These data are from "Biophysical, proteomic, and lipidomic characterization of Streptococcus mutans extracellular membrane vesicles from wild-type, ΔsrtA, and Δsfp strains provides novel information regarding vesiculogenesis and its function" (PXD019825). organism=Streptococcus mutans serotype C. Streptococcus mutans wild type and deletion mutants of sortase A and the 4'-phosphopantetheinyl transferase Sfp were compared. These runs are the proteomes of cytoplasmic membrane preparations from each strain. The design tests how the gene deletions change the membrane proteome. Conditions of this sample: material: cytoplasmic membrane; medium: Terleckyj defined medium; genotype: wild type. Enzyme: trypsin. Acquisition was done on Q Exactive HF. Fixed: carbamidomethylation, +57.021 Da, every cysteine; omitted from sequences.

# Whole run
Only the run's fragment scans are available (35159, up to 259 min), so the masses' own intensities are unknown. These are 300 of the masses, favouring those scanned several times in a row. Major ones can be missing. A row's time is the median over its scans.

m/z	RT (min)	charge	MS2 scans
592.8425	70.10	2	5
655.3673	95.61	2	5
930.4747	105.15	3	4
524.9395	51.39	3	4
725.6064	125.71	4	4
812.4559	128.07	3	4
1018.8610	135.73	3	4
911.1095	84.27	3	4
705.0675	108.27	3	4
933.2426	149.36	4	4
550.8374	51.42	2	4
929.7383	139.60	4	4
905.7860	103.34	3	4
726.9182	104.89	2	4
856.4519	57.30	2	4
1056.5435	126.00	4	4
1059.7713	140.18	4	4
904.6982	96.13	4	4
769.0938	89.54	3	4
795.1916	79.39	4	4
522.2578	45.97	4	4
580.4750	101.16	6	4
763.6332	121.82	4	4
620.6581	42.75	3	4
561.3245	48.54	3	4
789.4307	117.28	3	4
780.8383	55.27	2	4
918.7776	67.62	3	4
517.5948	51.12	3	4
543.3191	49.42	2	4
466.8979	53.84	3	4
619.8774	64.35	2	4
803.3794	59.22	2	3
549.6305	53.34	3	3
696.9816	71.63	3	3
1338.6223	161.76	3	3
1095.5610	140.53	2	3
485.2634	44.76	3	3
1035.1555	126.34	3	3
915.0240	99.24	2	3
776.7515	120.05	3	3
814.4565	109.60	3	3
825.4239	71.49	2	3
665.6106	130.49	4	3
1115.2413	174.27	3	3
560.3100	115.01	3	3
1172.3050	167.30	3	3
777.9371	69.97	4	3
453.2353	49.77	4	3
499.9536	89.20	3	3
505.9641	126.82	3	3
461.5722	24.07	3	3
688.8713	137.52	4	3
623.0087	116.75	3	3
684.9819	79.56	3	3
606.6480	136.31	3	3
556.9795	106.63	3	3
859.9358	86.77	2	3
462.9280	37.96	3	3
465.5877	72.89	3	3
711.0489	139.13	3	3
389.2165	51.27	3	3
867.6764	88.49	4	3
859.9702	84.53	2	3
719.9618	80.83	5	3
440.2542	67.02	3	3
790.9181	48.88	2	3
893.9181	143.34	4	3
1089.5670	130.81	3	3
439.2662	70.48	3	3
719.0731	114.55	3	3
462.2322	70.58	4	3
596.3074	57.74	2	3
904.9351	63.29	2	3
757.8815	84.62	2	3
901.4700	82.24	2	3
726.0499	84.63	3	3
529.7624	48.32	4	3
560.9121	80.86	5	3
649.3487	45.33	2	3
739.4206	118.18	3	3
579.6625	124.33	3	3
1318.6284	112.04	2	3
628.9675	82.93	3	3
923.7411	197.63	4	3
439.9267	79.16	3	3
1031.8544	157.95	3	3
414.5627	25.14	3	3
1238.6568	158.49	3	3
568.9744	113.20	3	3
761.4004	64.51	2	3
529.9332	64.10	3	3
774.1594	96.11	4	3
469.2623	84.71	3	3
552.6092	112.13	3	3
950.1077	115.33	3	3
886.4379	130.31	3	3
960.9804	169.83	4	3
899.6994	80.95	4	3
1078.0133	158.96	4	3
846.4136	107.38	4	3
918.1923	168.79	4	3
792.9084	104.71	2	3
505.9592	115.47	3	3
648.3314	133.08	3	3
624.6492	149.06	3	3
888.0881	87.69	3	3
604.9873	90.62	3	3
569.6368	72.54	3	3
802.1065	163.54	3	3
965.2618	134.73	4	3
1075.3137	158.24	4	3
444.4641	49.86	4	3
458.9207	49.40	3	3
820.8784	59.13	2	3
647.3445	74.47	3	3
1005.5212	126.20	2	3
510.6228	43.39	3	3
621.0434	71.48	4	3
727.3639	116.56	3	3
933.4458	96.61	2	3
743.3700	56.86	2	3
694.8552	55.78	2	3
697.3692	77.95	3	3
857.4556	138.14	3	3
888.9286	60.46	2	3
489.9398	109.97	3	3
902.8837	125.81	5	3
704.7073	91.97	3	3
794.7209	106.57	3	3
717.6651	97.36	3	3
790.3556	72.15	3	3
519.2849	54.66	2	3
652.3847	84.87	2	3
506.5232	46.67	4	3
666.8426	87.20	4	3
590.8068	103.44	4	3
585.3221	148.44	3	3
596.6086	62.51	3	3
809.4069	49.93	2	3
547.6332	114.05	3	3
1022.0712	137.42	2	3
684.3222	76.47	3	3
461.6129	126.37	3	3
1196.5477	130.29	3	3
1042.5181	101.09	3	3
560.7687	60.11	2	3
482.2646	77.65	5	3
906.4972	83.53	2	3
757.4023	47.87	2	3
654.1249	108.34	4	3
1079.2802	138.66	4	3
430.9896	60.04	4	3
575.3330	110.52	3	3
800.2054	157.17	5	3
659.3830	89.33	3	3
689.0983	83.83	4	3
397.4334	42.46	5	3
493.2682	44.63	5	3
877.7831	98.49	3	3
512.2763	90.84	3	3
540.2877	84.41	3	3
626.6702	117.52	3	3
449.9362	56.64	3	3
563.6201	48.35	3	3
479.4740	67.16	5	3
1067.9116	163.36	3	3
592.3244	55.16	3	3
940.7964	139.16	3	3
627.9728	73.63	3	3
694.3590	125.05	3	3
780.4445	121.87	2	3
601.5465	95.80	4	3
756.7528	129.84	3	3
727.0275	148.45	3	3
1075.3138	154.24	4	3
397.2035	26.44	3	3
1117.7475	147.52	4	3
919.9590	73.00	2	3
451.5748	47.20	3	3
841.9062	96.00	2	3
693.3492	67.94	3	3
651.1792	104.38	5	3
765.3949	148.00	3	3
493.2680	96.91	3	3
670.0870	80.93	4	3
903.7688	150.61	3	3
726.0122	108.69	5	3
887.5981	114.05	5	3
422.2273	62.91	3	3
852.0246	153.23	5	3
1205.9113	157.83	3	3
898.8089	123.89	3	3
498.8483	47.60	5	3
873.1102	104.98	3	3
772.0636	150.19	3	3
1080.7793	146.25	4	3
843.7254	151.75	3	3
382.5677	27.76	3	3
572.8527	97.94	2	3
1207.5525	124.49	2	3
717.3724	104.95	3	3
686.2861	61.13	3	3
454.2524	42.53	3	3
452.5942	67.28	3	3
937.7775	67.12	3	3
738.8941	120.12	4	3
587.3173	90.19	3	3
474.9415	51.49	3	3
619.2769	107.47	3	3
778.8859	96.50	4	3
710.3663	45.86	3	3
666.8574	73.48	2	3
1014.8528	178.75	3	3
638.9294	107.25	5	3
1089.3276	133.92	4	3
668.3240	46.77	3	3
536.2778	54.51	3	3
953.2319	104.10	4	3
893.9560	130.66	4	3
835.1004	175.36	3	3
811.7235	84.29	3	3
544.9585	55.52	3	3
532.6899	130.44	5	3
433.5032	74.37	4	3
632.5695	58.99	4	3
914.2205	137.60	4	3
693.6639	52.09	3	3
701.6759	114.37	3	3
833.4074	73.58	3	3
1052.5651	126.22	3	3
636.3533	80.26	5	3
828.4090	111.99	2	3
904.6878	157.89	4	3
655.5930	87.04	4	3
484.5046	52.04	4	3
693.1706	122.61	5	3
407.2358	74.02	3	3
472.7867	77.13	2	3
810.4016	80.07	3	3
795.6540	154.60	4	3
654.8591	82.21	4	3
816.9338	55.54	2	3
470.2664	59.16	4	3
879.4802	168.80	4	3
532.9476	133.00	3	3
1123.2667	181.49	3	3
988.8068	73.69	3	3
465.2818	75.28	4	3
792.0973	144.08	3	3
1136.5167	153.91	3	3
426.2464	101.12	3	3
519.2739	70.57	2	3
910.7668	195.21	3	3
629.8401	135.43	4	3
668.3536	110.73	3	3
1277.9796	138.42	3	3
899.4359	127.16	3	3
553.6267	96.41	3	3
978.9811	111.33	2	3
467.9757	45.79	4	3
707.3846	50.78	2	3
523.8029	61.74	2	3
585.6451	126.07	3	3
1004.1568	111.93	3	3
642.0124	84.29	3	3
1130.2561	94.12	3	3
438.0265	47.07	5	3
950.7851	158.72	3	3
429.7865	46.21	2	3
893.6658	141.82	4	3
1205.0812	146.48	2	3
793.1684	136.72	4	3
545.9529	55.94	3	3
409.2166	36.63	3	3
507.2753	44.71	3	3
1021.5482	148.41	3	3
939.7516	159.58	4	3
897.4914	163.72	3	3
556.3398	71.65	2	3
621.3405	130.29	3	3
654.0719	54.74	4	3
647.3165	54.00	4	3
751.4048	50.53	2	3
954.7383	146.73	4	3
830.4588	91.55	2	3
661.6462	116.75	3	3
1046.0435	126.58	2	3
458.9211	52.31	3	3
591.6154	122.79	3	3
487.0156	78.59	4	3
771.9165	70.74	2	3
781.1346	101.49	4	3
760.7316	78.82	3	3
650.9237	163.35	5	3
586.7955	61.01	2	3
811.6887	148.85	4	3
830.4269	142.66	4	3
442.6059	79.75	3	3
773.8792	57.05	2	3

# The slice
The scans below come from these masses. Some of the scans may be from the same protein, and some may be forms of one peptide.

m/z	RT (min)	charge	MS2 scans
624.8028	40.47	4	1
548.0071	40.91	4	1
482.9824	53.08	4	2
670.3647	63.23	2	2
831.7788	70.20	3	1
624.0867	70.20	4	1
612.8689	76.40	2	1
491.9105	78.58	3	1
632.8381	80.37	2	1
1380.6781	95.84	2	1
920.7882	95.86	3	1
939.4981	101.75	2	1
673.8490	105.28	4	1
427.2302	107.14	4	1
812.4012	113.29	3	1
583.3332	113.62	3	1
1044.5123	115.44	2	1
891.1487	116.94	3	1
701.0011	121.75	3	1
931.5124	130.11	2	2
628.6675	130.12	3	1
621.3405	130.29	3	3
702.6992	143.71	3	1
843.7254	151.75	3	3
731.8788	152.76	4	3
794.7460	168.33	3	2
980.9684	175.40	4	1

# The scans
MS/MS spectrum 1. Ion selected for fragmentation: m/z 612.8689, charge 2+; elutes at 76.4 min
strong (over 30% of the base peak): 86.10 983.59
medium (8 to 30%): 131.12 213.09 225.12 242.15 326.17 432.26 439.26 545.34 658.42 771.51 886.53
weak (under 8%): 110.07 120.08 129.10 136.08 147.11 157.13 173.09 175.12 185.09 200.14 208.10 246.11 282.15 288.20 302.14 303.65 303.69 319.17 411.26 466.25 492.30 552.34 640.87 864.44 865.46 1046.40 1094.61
Fragment assignments: y1+ +R 175.12; y3+ +SG 319.17; y4+ +I 432.26; y5+ +I 545.34; y6+ +I 658.42; y7+ +L 771.51; y8+ +D 886.53; y9+ +P 983.59; y9++ 492.30; b2+ +LQ 242.15; y3-NH3+ 302.14; y10-NH3+ 1094.61; b2-NH3+ 225.12; internal PD-CO 185.09; internal PD 213.09; internal PDL 326.17; internal PDLI 439.26; internal PDLII 552.34; imm(L/I) 86.10
What it could be:
#1 LQPDLIIISGR	confident
Protein: a variant or close relative of Siderophore ABC transporter substrate-binding protein (IGS65_003235, A0AAX1K482)

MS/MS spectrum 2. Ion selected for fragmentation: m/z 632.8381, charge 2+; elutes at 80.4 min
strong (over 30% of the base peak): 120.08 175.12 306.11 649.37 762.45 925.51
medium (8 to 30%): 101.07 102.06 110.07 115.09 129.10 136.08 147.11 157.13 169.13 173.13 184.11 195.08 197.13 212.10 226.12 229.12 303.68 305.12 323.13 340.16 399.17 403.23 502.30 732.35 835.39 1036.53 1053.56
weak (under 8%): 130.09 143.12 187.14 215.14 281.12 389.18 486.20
Fragment assignments: y1+ +R 175.12; y3+ +LD 403.23; y4+ +V 502.30; y5+ +F 649.37; y6+ +L 762.45; y7+ +Y 925.51; y8+ +Q 1053.56; b2+ +NP 212.10; b3+ +Q 340.16; b2-NH3+ 195.08; b3-NH3+ 323.13; b4-NH3+ 486.20; a2+ 184.11; internal PQ 226.12; internal LD 229.12; internal PQY 389.18; imm(Q) 101.07; imm(F) 120.08; imm(Y) 136.08
What it could be:
#1 NPQYLFVLDR	confident
Protein: Siderophore ABC transporter substrate-binding protein (IGS65_003235, A0AAX1K482)

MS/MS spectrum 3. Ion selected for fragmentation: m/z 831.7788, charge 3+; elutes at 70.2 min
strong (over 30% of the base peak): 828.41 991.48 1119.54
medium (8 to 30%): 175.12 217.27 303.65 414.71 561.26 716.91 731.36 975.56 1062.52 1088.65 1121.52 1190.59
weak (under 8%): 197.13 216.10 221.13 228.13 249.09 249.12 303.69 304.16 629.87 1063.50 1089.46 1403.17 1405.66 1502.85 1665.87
Fragment assignments: y1+ +R 175.12; y2+ +E 304.16; y5+ +GAE 561.26; y7+ +GI 731.36; y8+ +P 828.41; y8++ 414.71; y9+ +Y 991.48; y10+ +A 1062.52; y11+ +G 1119.54; y12+ +A 1190.59; y14+ +NT 1405.66; b8+ 975.56; b9+ +I 1088.65; b14+ 1502.85; internal PV 197.13; internal NT 216.10; internal TF-CO 221.13; internal IN 228.13; internal TF 249.12
What it could be:
#1 FKRPVVTFINTAGAYPGIGAEER	confident
Protein: Acetyl-coenzyme A carboxylase carboxyl transferase subunit alpha (accA, A0AAX1K2C5)

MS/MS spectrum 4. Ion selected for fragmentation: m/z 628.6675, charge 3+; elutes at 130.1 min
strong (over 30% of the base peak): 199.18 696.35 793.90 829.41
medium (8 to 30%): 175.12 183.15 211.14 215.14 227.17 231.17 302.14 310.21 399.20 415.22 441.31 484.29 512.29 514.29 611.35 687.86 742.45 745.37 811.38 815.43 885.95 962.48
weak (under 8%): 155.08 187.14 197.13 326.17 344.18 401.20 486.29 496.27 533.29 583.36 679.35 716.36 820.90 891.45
Fragment assignments: y1+ +R 175.12; y4+ +MLN 533.29; y5+ +Y 696.35; y6+ +D 811.38; y12++ 745.37; y13++ +P 793.90; y14++ +A 829.41; y15++ +I 885.95; b2+ +II 227.17; y14-NH3++ 820.90; b7-H2O+ 716.36; a2+ 199.18; internal TI-CO 187.14; internal TI-H2O 197.13; internal TI 215.14; internal TILI 441.31
What it could be:
#1 IIAPDTTILIDYMLNR, carrying a sodium ion in place of a proton (+21.982 Da) at an undetermined site	fairly confident
Protein: Adenylosuccinate lyase (purB, P72478)

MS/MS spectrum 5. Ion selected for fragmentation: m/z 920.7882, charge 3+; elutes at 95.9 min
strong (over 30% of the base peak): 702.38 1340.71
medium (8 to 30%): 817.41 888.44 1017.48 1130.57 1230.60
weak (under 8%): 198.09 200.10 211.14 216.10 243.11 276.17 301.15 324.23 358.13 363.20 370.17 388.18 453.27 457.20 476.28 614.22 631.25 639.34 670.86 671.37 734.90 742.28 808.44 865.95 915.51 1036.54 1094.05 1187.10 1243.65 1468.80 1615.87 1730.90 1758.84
Fragment assignments: y3+ +TSR 363.20; y4+ +I 476.28; y6+ +PE 702.38; y7+ +D 817.41; y8+ +A 888.44; y9+ +E 1017.48; y10+ +L 1130.57; y11+ +L 1243.65; y12+ +P 1340.71; y12++ 670.86; y13+ +K 1468.80; y13++ 734.90; y14+ +F 1615.87; y14++ 808.44; y15+ +D 1730.90; y15++ 865.95; y18++ +NQV 1036.54; y19++ +D 1094.05; y20++ +W 1187.10; y21++ +S 1230.60; b3+ +TAQ 301.15; b4+ +S 388.18; b4-H2O+ 370.17; internal QS-H2O 198.09; internal AQ 200.10; internal PL 211.14; internal QS 216.10; internal NQ 243.11; internal FK 276.17; internal PLL 324.23; internal DNQ 358.13; internal PLLE 453.27; internal DNQV 457.20; internal PLLEAD 639.34
What it could be:
#1 TAQSWDNQVDFKPLLEADPEITSR	confident
Protein: Adenylosuccinate lyase (purB, P72478)

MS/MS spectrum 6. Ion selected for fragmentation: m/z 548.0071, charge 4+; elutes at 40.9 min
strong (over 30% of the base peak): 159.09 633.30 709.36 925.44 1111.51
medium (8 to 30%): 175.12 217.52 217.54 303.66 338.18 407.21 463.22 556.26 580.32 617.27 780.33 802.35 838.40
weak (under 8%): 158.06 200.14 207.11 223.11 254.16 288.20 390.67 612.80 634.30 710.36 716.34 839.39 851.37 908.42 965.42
Fragment assignments: y1+ +R 175.12; y2+ +Y 338.18; y4+ +NK 580.32; y5+ +E 709.36; y6+ +E 838.40; y7+ +S 925.44; y7++ 463.22; y8+ +W 1111.51; y8++ 556.26; y9++ +I 612.80; b3+ +YSR 407.21; b5+ +PE 633.30; b6+ +M[+15.9949] 780.33; b6++ 390.67; b7+ +A 851.37; b8+ +N 965.42; y7-NH3+ 908.42; b6-CH4SO+ 716.34; a2+ 223.11; imm(W) 159.09
What it could be:
#1 YSRPEM[+15.9949]ANIWSEENKYR	confident
Protein: Adenylosuccinate lyase (purB, P72478)

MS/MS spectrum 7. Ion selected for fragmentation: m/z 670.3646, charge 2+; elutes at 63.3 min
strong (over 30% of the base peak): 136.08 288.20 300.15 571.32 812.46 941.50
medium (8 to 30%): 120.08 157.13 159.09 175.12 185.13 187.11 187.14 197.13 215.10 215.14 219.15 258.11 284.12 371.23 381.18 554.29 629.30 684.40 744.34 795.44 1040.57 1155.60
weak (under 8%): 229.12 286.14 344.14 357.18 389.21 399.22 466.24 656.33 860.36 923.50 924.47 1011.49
Fragment assignments: none
What it could be: not identified

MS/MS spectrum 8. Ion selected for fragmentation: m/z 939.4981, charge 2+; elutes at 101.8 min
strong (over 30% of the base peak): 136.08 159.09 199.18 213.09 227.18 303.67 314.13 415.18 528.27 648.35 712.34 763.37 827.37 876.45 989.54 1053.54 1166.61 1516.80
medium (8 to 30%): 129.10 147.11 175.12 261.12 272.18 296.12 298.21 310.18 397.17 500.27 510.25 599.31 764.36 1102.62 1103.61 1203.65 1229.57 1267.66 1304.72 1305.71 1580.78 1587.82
Fragment assignments: y1+ +R 175.12; y5+ 712.34; y6+ +D 827.37; y8+ +LI 1053.54; y9+ +I 1166.61; y10+ +T 1267.66; y13+ +PDT 1580.78; b2+ +II 227.18; b3+ +A 298.21; y5-CH4SO+ 648.35; y6-CH4SO+ 763.37; y7-CH4SO+ 876.45; y8-CH4SO+ 989.54; y9-CH4SO+ 1102.62; y11-CH4SO+ 1304.72; y13-CH4SO+ 1516.80; a2+ 199.18; internal PDT-H2O 296.12; internal PDT 314.13; internal PDTT 415.18; internal PDTTI 528.27; imm(Y) 136.08
What it could be:
#1 IIAPDTTILIDYM[+15.9949]LNR	fairly confident
Protein: Adenylosuccinate lyase (purB, P72478)

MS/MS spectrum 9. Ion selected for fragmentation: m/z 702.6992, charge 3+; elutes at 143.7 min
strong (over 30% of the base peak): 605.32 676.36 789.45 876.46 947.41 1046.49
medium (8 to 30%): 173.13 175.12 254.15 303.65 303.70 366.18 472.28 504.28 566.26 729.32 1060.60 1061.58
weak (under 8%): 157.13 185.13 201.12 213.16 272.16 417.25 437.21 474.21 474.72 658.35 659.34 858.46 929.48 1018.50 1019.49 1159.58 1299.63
Fragment assignments: y1+ +R 175.12; y3+ +IE 417.25; y4+ +S 504.28; y5+ +T 605.32; y6+ +A 676.36; y7+ +I 789.45; y8+ +S 876.46; y10+ +LA 1060.60; b3+ +DLH 366.18; b4+ +A 437.21; b5+ +E 566.26; b6+ +Y 729.32; b8+ +FA 947.41; b8++ 474.21; b9+ +V 1046.49; b10+ +L 1159.58; y6-H2O+ 658.35; y6-NH3+ 659.34; y8-H2O+ 858.46; b12-H2O+ 1299.63; a2+ 201.12; a9+ 1018.50; internal LA-CO 157.13; internal LA 185.13; internal VL 213.16; internal LAS-H2O 254.15; internal LAS 272.16; b8++ 13C 474.72; a9+ 13C 1019.49
What it could be:
#1 DLHAEYFAVLASIATSIER	confident
Protein: Adenylosuccinate lyase (purB, P72478)

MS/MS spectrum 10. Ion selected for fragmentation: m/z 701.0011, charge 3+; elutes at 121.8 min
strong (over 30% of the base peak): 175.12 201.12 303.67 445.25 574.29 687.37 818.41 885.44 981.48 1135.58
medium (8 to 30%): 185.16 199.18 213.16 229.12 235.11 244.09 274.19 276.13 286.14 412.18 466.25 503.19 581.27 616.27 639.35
Fragment assignments: y1+ +R 175.12; y4+ +AQA 445.25; y5+ +E 574.29; y6+ +L 687.37; y7+ +M 818.41; y8+ +Y 981.48; b2+ +NE 244.09; b4+ +CV 503.19; b5+ +L 616.27; internal VL-CO 185.16; internal ID-CO 201.12; internal VL 213.16; internal ID 229.12; internal FQ 276.13
What it could be:
#1 NECVLIDFQYMLEAQAR picked at isotope +1	confident
Protein: Cell division protein SepF (sepF, Q8DVD7)

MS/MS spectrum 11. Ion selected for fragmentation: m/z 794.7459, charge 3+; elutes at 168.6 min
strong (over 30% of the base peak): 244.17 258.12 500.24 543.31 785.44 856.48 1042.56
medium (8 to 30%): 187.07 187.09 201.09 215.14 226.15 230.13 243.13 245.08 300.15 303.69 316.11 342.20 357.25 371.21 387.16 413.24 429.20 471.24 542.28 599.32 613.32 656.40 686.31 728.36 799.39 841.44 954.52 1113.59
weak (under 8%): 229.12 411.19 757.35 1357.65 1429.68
Fragment assignments: y2+ +PK 244.17; y3+ +I 357.25; y5+ +GE 543.31; y6+ +L 656.40; y7+ +E 785.44; y8+ +A 856.48; y9+ +W 1042.56; y10+ +A 1113.59; y12+ +DE 1357.65; b2+ +AW 258.12; b3+ +L 371.21; b4+ +E 500.24; b5+ +V 599.32; b6+ +E 728.36; b7+ +I 841.44; b8+ +L 954.52; y2-H2O+ 226.15; a2+ 230.13; internal AD 187.07; internal EA 201.09; internal LE-CO 215.14; internal EV 229.12; internal LE 243.13; internal DE 245.08; internal LAD 300.15; internal ADE 316.11; internal LEV 342.20; internal ILAD 413.24; internal LADE 429.20; internal LEVE 471.24
What it could be:
#1 AWLEVEILADEAWAELGEIPK	confident
Protein: Adenylosuccinate lyase (purB, P72478)

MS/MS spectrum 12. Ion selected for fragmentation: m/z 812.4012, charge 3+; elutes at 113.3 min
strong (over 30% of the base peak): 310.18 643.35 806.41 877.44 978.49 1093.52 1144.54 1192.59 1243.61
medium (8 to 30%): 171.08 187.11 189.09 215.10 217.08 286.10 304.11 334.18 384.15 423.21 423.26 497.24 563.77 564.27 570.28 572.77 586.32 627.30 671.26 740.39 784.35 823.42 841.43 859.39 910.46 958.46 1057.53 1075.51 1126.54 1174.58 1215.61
Fragment assignments: y2+ +YK 310.18; y3+ +L 423.26; y4+ +Y 586.32; y5+ +G 643.35; y6+ +Y 806.41; y7+ +A 877.44; y8+ +T 978.49; y9+ +D 1093.52; y10+ +V 1192.59; b3+ +WVH 423.21; b4+ +F 570.28; b5+ +G 627.30; b6+ +L 740.39; b7+ +T 841.43; b10+ +STD 1144.54; b10++ 572.77; b11+ +V 1243.61; y10-H2O+ 1174.58; b7-H2O+ 823.42; b8-H2O+ 910.46; b10-H2O+ 1126.54; b10-H2O++ 563.77; a11+ 1215.61; internal TS-H2O 171.08; internal DV-CO 187.11; internal TS 189.09; internal DV 215.10; internal TD 217.08; internal STD-H2O 286.10; internal STD 304.11; internal GYL 334.18; internal YGY 384.15; b10-H2O++ 13C 564.27
What it could be:
#1 WVHFGLTSTDVVDTAYGYLYK	confident
Protein: Adenylosuccinate lyase (purB, P72478)

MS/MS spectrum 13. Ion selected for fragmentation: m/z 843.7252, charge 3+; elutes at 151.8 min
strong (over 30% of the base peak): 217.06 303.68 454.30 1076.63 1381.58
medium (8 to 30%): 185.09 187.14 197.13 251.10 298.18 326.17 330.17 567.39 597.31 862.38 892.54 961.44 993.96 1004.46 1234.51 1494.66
Fragment assignments: y5+ 597.31; y8+ +FME 1004.46; y10+ +DD 1234.51; y11+ +F 1381.58; y12+ +I 1494.66; b2-H2O+ 197.13; b3-H2O+ 298.18; a2+ 187.14
What it could be:
#1 LTTLDYAEQIFDDFMELHGDR	fairly confident
Protein: Acetyl-coenzyme A carboxylase carboxyl transferase subunit alpha (accA, A0AAX1K2C5)

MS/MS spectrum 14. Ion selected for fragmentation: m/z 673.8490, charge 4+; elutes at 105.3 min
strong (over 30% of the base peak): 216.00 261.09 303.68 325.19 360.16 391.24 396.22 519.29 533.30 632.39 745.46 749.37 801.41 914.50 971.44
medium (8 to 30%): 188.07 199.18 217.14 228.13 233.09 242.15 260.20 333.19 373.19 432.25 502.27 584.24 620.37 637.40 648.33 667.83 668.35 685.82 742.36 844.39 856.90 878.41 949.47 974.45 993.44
Fragment assignments: y2+ +LK 260.20; y3+ +M 391.24; y4+ +Q 519.29; y6+ +II 745.46; b2+ +ME 261.09; b3+ +V 360.16; b7+ 801.41; b8+ +I 914.50; b12++ 667.83; b13++ +Y 749.37; b17++ 974.45; y4-NH3+ 502.27; a2+ 233.09; internal IQ 242.15; internal IQM 373.19; internal PEHGY 584.24
What it could be:
#1 MEVVDKVIPEHGYFSSEIIQMLK	confident
Protein: Acetyl-coenzyme A carboxylase carboxyl transferase subunit alpha (accA, A0AAX1K2C5)

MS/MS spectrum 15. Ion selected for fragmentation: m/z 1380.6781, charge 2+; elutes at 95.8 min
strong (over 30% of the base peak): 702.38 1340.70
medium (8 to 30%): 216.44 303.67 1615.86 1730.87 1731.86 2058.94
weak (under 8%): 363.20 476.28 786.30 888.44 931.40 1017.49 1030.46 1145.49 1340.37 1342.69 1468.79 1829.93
Same neutral mass as scan 5, in a different charge state and at about the same time. Recurring here: that scan's y4+, y6+, y8+, y9+, y12+, y13+, y14+ and y15+.
Fragment assignments: y3+ +TSR 363.20; y4+ +I 476.28; y6+ +PE 702.38; y8+ +AD 888.44; y9+ +E 1017.49; y12+ +PLL 1340.70; y13+ +K 1468.79; y14+ +F 1615.86; y15+ +D 1730.87; y16+ +V 1829.93; b8+ 931.40; b9+ +V 1030.46; b10+ +D 1145.49; b18+ 2058.94; b7-NH3+ 786.30; y15+ 13C 1731.86
What it could be:
#1 TAQSWDNQVDFKPLLEADPEITSR	fairly confident
Protein: Adenylosuccinate lyase (purB, P72478)

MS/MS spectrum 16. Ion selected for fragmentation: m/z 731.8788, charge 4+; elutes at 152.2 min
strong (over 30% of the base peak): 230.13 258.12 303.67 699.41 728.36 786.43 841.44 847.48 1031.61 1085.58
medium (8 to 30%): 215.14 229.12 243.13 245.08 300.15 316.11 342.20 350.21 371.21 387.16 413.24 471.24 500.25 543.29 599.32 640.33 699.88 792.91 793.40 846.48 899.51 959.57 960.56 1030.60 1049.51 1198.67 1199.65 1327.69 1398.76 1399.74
Compared with scan 11, this peptide measures about 542.27 Da heavier. Shared peaks include scan 11's b2+, b3+, b4+, b5+, b6+ and b7+. Moved by the same mass: that scan's y2+ to 786.43 (y7+ here), y3+ to 899.51 (y8+ here), y5+ to 1085.58 (y10+ here), y6+ to 1198.67 (y11+ here), y7+ to 1327.69 (y12+ here).
Fragment assignments: y7+ 786.43; y8+ +I 899.51; y10+ +GE 1085.58; y10++ 543.29; y11+ +L 1198.67; y12+ +E 1327.69; y13+ +A 1398.76; y13++ 699.88; y14++ +W 792.91; b2+ +AW 258.12; b3+ +L 371.21; b4+ +E 500.25; b5+ +V 599.32; b6+ +E 728.36; b7+ +I 841.44; a2+ 230.13; internal LE-CO 215.14; internal EV 229.12; internal LE 243.13; internal DE 245.08; internal LAD 300.15; internal ADE 316.11; internal LEV 342.20; internal EAW 387.16; internal ILAD 413.24; internal LEVE 471.24; internal PKEDVA 640.33
What it could be:
#1 AWLEVEILADEAWAELGEIPKEDVAK	confident
Protein: Adenylosuccinate lyase (purB, P72478)

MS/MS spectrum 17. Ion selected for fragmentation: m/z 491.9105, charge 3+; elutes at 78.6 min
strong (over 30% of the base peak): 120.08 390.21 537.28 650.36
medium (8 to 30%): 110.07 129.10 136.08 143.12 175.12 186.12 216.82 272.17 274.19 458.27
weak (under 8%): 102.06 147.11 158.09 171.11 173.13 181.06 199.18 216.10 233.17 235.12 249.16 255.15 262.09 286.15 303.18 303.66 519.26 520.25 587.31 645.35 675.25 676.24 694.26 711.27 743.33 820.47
Fragment assignments: y1+ +R 175.12; y2+ +Q 303.18; y3+ +S 390.21; y4+ +F 537.28; y5+ +I 650.36; y7+ +GL 820.47; b2+ +NM[+15.9949] 262.09; b7+ 711.27; y1-NH3+ 158.09; y2-NH3+ 286.15; y4-H2O+ 519.26; y4-NH3+ 520.25; b7-NH3+ 694.26; internal GL-CO 143.12; internal GL 171.11; internal SQ 216.10; imm(F) 120.08
What it could be:
#1 NM[+15.9949]GSTFGLIFSQR	confident
Protein: Adenylosuccinate lyase (purB, P72478)

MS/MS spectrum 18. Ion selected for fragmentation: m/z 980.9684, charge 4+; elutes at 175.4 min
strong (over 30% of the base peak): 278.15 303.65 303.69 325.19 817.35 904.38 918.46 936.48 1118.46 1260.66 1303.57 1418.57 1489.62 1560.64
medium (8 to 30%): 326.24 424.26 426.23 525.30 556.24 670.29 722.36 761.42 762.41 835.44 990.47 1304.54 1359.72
Fragment assignments: y2+ +MK 278.15; y4+ +YD 556.24; y5+ +N 670.29; y6+ +F 817.35; y7+ +S 904.38; y9+ +DV 1118.46; y11+ +GQ 1303.57; y12+ +N[+0.9840] 1418.57; y13+ +A 1489.62; y14+ +A 1560.64; b7+ 722.36; b8+ +L 835.44; b9+ +T 936.48; b12+ +PIN 1260.66; b13+ +V 1359.72; b9-H2O+ 918.46; internal PIN 325.19; internal PINV 424.26
What it could be:
#1 VGASMYLLTPINVIVDAEEMTLAAN[+0.9840]GQDVSFNYDMK	leaning
#2 VGASMYLLTPINVIVDAEEMTLAANGQ[+0.9840]DVSFNYDMK	doubtful
Protein: Cell division protein SepF (sepF, Q8DVD7)

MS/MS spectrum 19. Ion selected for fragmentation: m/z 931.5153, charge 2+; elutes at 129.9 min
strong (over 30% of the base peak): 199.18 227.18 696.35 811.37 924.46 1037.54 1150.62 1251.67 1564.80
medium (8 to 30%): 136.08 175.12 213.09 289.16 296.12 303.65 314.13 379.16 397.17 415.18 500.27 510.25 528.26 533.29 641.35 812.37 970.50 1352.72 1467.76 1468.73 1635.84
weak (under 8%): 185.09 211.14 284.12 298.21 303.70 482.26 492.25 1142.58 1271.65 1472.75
Relative to scan 8, the neutral mass is about 15.97 Da lighter. Shared peaks include that scan's b2+, b3+ and y1+. Moved by the same mass: scan 8's y9+ to 1150.62, y10+ to 1251.67, y13+ to 1564.80.
Fragment assignments: y1+ +R 175.12; y2+ +N 289.16; y4+ +ML 533.29; y5+ +Y 696.35; y6+ +D 811.37; y7+ +I 924.46; y8+ +L 1037.54; y9+ +I 1150.62; y10+ +T 1251.67; y11+ +T 1352.72; y12+ +D 1467.76; y13+ +P 1564.80; y14+ +A 1635.84; b2+ +II 227.18; b3+ +A 298.21; a2+ 199.18; internal PD-CO 185.09; internal PD 213.09; internal APD 284.12; internal PDT-H2O 296.12; internal PDT 314.13; internal PDTT 415.18; internal PDTTI 528.26; internal PDTTIL 641.35; imm(Y) 136.08
What it could be:
#1 IIAPDTTILIDYMLNR	fairly confident
Protein: Adenylosuccinate lyase (purB, P72478)

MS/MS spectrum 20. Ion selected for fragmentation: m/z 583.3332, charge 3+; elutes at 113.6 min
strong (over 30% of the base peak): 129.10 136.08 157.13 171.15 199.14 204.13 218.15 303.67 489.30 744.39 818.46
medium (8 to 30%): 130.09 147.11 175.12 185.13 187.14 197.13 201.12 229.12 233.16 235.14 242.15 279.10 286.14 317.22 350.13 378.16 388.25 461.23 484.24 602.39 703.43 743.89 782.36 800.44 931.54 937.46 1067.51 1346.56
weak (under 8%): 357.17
Fragment assignments: y1+ +K 147.11; y2+ +G 204.13; y3+ +L 317.22; y4+ +A 388.25; y5+ +T 489.30; y6+ +I 602.39; y7+ +T 703.43; y8+ +D 818.46; y9+ +L 931.54; b2+ +VV 199.14; y1-H2O+ 129.10; y1-NH3+ 130.09; y8-H2O+ 800.44; a2+ 171.15; internal AL-CO 157.13; internal AL 185.13; internal DL-CO 201.12; internal DL 229.12; internal LGA 242.15; internal YD 279.10; internal DLG 286.14; internal DLGA 357.17; internal VYD 378.16; imm(Y) 136.08
What it could be:
#1 VVVYDLGALDTITALGK	confident
Protein: Siderophore ABC transporter substrate-binding protein (IGS65_003235, A0AAX1K482)

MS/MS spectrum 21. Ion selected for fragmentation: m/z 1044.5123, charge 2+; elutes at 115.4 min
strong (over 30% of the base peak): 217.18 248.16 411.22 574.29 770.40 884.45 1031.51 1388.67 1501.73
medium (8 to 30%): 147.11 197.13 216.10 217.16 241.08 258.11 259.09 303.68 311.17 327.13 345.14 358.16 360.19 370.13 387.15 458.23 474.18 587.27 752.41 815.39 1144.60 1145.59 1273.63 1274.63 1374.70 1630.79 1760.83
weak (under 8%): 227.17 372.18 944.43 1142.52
Fragment assignments: y1+ +K 147.11; y2+ +T 248.16; y3+ +Y 411.22; y4+ +Y 574.29; y6+ +PV 770.40; y7+ +N 884.45; y8+ +F 1031.51; y9+ +I 1144.60; y10+ +E 1273.63; y11+ +D 1388.67; y12+ +I 1501.73; y13+ +E 1630.79; b4+ 458.23; b5+ +E 587.27; b7+ +ID 815.39; b8+ +E 944.43; b3-H2O+ 311.17; internal PV 197.13; internal SQ 216.10; internal EE-H2O 241.08; internal QE 258.11; internal EE 259.09; internal SQE-H2O 327.13; internal SQE 345.14; internal PVY 360.19; internal EEI 372.18; internal QEE 387.15; internal SQEE 474.18; y10+ 13C 1274.63
What it could be:
#1 LSQEEIDEIFNPVYYTK	confident
Protein: Adenylosuccinate lyase (purB, P72478)

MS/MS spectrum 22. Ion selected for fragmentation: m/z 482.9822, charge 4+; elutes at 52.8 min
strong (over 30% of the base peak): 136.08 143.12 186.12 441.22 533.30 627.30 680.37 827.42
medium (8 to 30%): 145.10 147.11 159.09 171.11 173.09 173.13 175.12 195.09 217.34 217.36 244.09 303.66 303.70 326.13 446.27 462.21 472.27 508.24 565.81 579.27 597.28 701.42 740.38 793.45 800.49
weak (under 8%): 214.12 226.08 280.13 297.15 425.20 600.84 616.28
Fragment assignments: y1+ +R 175.12; y3+ +HE 441.22; y4+ +W 627.30; y5+ +L 740.38; y6+ +S 827.42; b2+ +GH 195.09; b3+ +M 326.13; b4+ +V 425.20; b6+ +TA 597.28; b5-H2O+ 508.24; b6-H2O+ 579.27; internal TA-CO 145.10; internal TA 173.09; internal NV 214.12; internal EN-H2O 226.08; internal EN 244.09; imm(Y) 136.08; imm(W) 159.09
What it could be:
#1 GHMVTAYENVSLWHER	confident
Protein: Adenylosuccinate lyase (purB, P72478)
Probable second peptide in the scan: GKDWEITAEVVTKPEVK, charge 4, m/z 483.01; its peaks: y1+ 147.11; b2+ 186.12; y4+ 472.27; b5+ 616.28; y6+ 701.42; y7+ 800.49

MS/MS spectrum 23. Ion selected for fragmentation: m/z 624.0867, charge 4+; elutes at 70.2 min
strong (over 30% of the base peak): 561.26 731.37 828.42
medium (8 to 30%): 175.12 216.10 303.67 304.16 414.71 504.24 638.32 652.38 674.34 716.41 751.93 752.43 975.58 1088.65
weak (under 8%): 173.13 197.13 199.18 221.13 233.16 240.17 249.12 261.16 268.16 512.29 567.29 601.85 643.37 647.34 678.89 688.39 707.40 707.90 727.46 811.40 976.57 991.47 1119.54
Same neutral mass as scan 3, in a different charge state and at about the same time. Recurring here: that scan's y1+, y2+, y5+, y7+, y8+, y8++, y9+ and y11+.
Fragment assignments: y1+ +R 175.12; y2+ +E 304.16; y4+ +AE 504.24; y5+ +G 561.26; y6+ +I 674.34; y7+ +G 731.37; y8+ +P 828.42; y8++ 414.71; y9+ +Y 991.47; y11+ +GA 1119.54; b6+ 727.46; b8+ +TF 975.58; b9+ +I 1088.65; b10++ +N 601.85; b11++ +T 652.38; b13++ +AG 716.41; b14++ +A 751.93; y8-NH3+ 811.40; b4-NH3+ 512.29; b11-H2O++ 643.37; b12-H2O++ 678.89; b13-H2O++ 707.40; b13-NH3++ 707.90; internal PV 197.13; internal NT 216.10; internal TF-CO 221.13; internal TF 249.12; internal PGI 268.16; b14++ 13C 752.43
What it could be:
#1 FKRPVVTFINTAGAYPGIGAEER	confident
Protein: Acetyl-coenzyme A carboxylase carboxyl transferase subunit alpha (accA, A0AAX1K2C5)

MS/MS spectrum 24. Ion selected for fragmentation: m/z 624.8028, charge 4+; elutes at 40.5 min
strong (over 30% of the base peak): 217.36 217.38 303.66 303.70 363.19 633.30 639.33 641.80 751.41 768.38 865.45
Fragment assignments: y3+ +SEK 363.19; y5+ +YI 639.33; y6+ +E 768.38; b13++ 641.80; b13-NH3++ 633.30
What it could be:
#1 AVNEGDKVSTHGSPVSYEYISEK	tentative
Protein: Siderophore ABC transporter substrate-binding protein (IGS65_003235, A0AAX1K482), if the peptide is right

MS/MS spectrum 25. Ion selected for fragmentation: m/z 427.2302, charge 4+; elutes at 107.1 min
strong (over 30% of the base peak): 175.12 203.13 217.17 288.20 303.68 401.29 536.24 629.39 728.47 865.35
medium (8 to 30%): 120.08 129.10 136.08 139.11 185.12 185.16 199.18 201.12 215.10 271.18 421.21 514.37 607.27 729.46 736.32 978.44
Fragment assignments: y1+ +R 175.12; y2+ +I 288.20; y3+ +L 401.29; y4+ +L 514.37; y5+ +D 629.39; y6+ +V 728.47; b3+ +KYE 421.21; b4+ +D 536.24; b5+ +A 607.27; b6+ +E 736.32; b7+ +E 865.35; b8+ +I 978.44; y2-NH3+ 271.18; internal VD 215.10; imm(Y) 136.08
What it could be:
#1 KYEDAEEIVDLLIR	confident
Protein: Cell division protein SepF (sepF, Q8DVD7)

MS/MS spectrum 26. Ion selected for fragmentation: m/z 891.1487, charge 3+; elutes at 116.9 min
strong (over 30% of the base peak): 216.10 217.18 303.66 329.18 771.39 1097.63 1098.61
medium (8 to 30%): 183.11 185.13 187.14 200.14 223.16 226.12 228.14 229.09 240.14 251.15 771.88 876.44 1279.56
Fragment assignments: y9+ 1097.63; b2+ +TN 216.10; b3+ +L 329.18
What it could be:
#1 TNLIEELKNLDQYPLNDLLEKR	tentative
Protein: Acetyl-coenzyme A carboxylase carboxyl transferase subunit alpha (accA, A0AAX1K2C5), if the peptide is right

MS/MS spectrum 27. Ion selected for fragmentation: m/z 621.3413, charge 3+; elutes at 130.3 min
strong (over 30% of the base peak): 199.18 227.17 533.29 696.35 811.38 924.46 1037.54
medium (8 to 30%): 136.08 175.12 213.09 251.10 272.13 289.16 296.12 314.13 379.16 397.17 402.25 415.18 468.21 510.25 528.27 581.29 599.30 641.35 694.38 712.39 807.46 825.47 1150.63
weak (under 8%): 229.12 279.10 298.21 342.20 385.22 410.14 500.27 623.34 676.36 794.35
Same neutral mass as scan 19, at another charge and at about the same time. Recurring here: that scan's y1+, y2+, y4+, y5+, y6+, y7+, y8+ and y9+.
Fragment assignments: y1+ +R 175.12; y2+ +N 289.16; y3+ +L 402.25; y4+ +M 533.29; y5+ +Y 696.35; y6+ +D 811.38; y7+ +I 924.46; y8+ +L 1037.54; y9+ +I 1150.63; b2+ +II 227.17; b3+ +A 298.21; b7+ 712.39; b8+ +I 825.47; y2-NH3+ 272.13; y3-NH3+ 385.22; y6-NH3+ 794.35; b7-H2O+ 694.38; b8-H2O+ 807.46; a2+ 199.18; internal PD 213.09; internal ID 229.12; internal DY-CO 251.10; internal DY 279.10; internal PDT-H2O 296.12; internal PDT 314.13; internal LID 342.20; internal DYM 410.14; internal PDTT 415.18; internal PDTTI 528.27; internal PDTTIL 641.35; imm(Y) 136.08
What it could be:
#1 IIAPDTTILIDYMLNR	confident
Protein: Adenylosuccinate lyase (purB, P72478)

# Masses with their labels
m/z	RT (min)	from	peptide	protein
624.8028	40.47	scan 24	AVNEGDKVSTHGSPVSYEYISEK (uncertain)	Siderophore ABC transporter substrate-binding protein (A0AAX1K482), if the peptide is right
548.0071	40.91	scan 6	YSRPEM[+15.9949]ANIWSEENKYR	purB
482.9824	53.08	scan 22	GHMVTAYENVSLWHER	purB
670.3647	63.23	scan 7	unknown	-
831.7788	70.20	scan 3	FKRPVVTFINTAGAYPGIGAEER	accA
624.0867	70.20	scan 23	FKRPVVTFINTAGAYPGIGAEER	accA
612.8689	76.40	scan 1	LQPDLIIISGR	a variant or close relative of Siderophore ABC transporter substrate-binding protein (A0AAX1K482)
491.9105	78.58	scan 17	NM[+15.9949]GSTFGLIFSQR	purB
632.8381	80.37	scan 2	NPQYLFVLDR	Siderophore ABC transporter substrate-binding protein (A0AAX1K482)
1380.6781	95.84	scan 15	TAQSWDNQVDFKPLLEADPEITSR	purB
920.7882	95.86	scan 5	TAQSWDNQVDFKPLLEADPEITSR	purB
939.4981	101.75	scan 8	IIAPDTTILIDYM[+15.9949]LNR	purB
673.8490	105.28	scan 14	MEVVDKVIPEHGYFSSEIIQMLK	accA
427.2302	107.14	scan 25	KYEDAEEIVDLLIR	sepF
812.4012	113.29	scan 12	WVHFGLTSTDVVDTAYGYLYK	purB
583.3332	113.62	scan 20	VVVYDLGALDTITALGK	Siderophore ABC transporter substrate-binding protein (A0AAX1K482)
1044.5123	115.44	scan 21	LSQEEIDEIFNPVYYTK	purB
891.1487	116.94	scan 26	TNLIEELKNLDQYPLNDLLEKR (uncertain)	accA, if the peptide is right
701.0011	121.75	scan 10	NECVLIDFQYMLEAQAR picked at isotope +1	sepF
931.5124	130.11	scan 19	IIAPDTTILIDYMLNR	purB
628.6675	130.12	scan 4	IIAPDTTILIDYMLNR + a sodium ion in place of a proton (+21.982 Da) (site open)	purB
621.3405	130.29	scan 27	IIAPDTTILIDYMLNR	purB
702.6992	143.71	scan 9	DLHAEYFAVLASIATSIER	purB
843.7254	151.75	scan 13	LTTLDYAEQIFDDFMELHGDR	accA
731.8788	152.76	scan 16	AWLEVEILADEAWAELGEIPKEDVAK	purB
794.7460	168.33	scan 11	AWLEVEILADEAWAELGEIPK	purB
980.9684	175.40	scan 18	VGASMYLLTPINVIVDAEEMTLAAN[+0.9840]GQDVSFNYDMK (site uncertain)	sepF

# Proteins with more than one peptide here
- Scans 1, 2 and 20: 3 peptides of Siderophore ABC transporter substrate-binding protein (IGS65_003235, A0AAX1K482) or of its close relatives. Scan 24 may belong here too.
- Scans 3, 13, 14 and 23: 3 peptides of Acetyl-coenzyme A carboxylase carboxyl transferase subunit alpha (accA, A0AAX1K2C5). These scans cover residues 17-37, 97-119 and 205-227 of its 256 residues. Scan 26 may belong here too.
- Scans 4, 5, 6, 8, 9, 11, 12, 15, 16, 17, 19, 21, 22 and 27: 10 peptides of Adenylosuccinate lyase (purB, P72478). These scans cover residues 5-47, 87-107, 217-235, 286-301, 311-326, 344-356 and 379-419 of its 432 residues.
- Scans 10, 18 and 25: 3 peptides of Cell division protein SepF (sepF, Q8DVD7). These scans cover residues 104-134 and 154-189 of its 191 residues.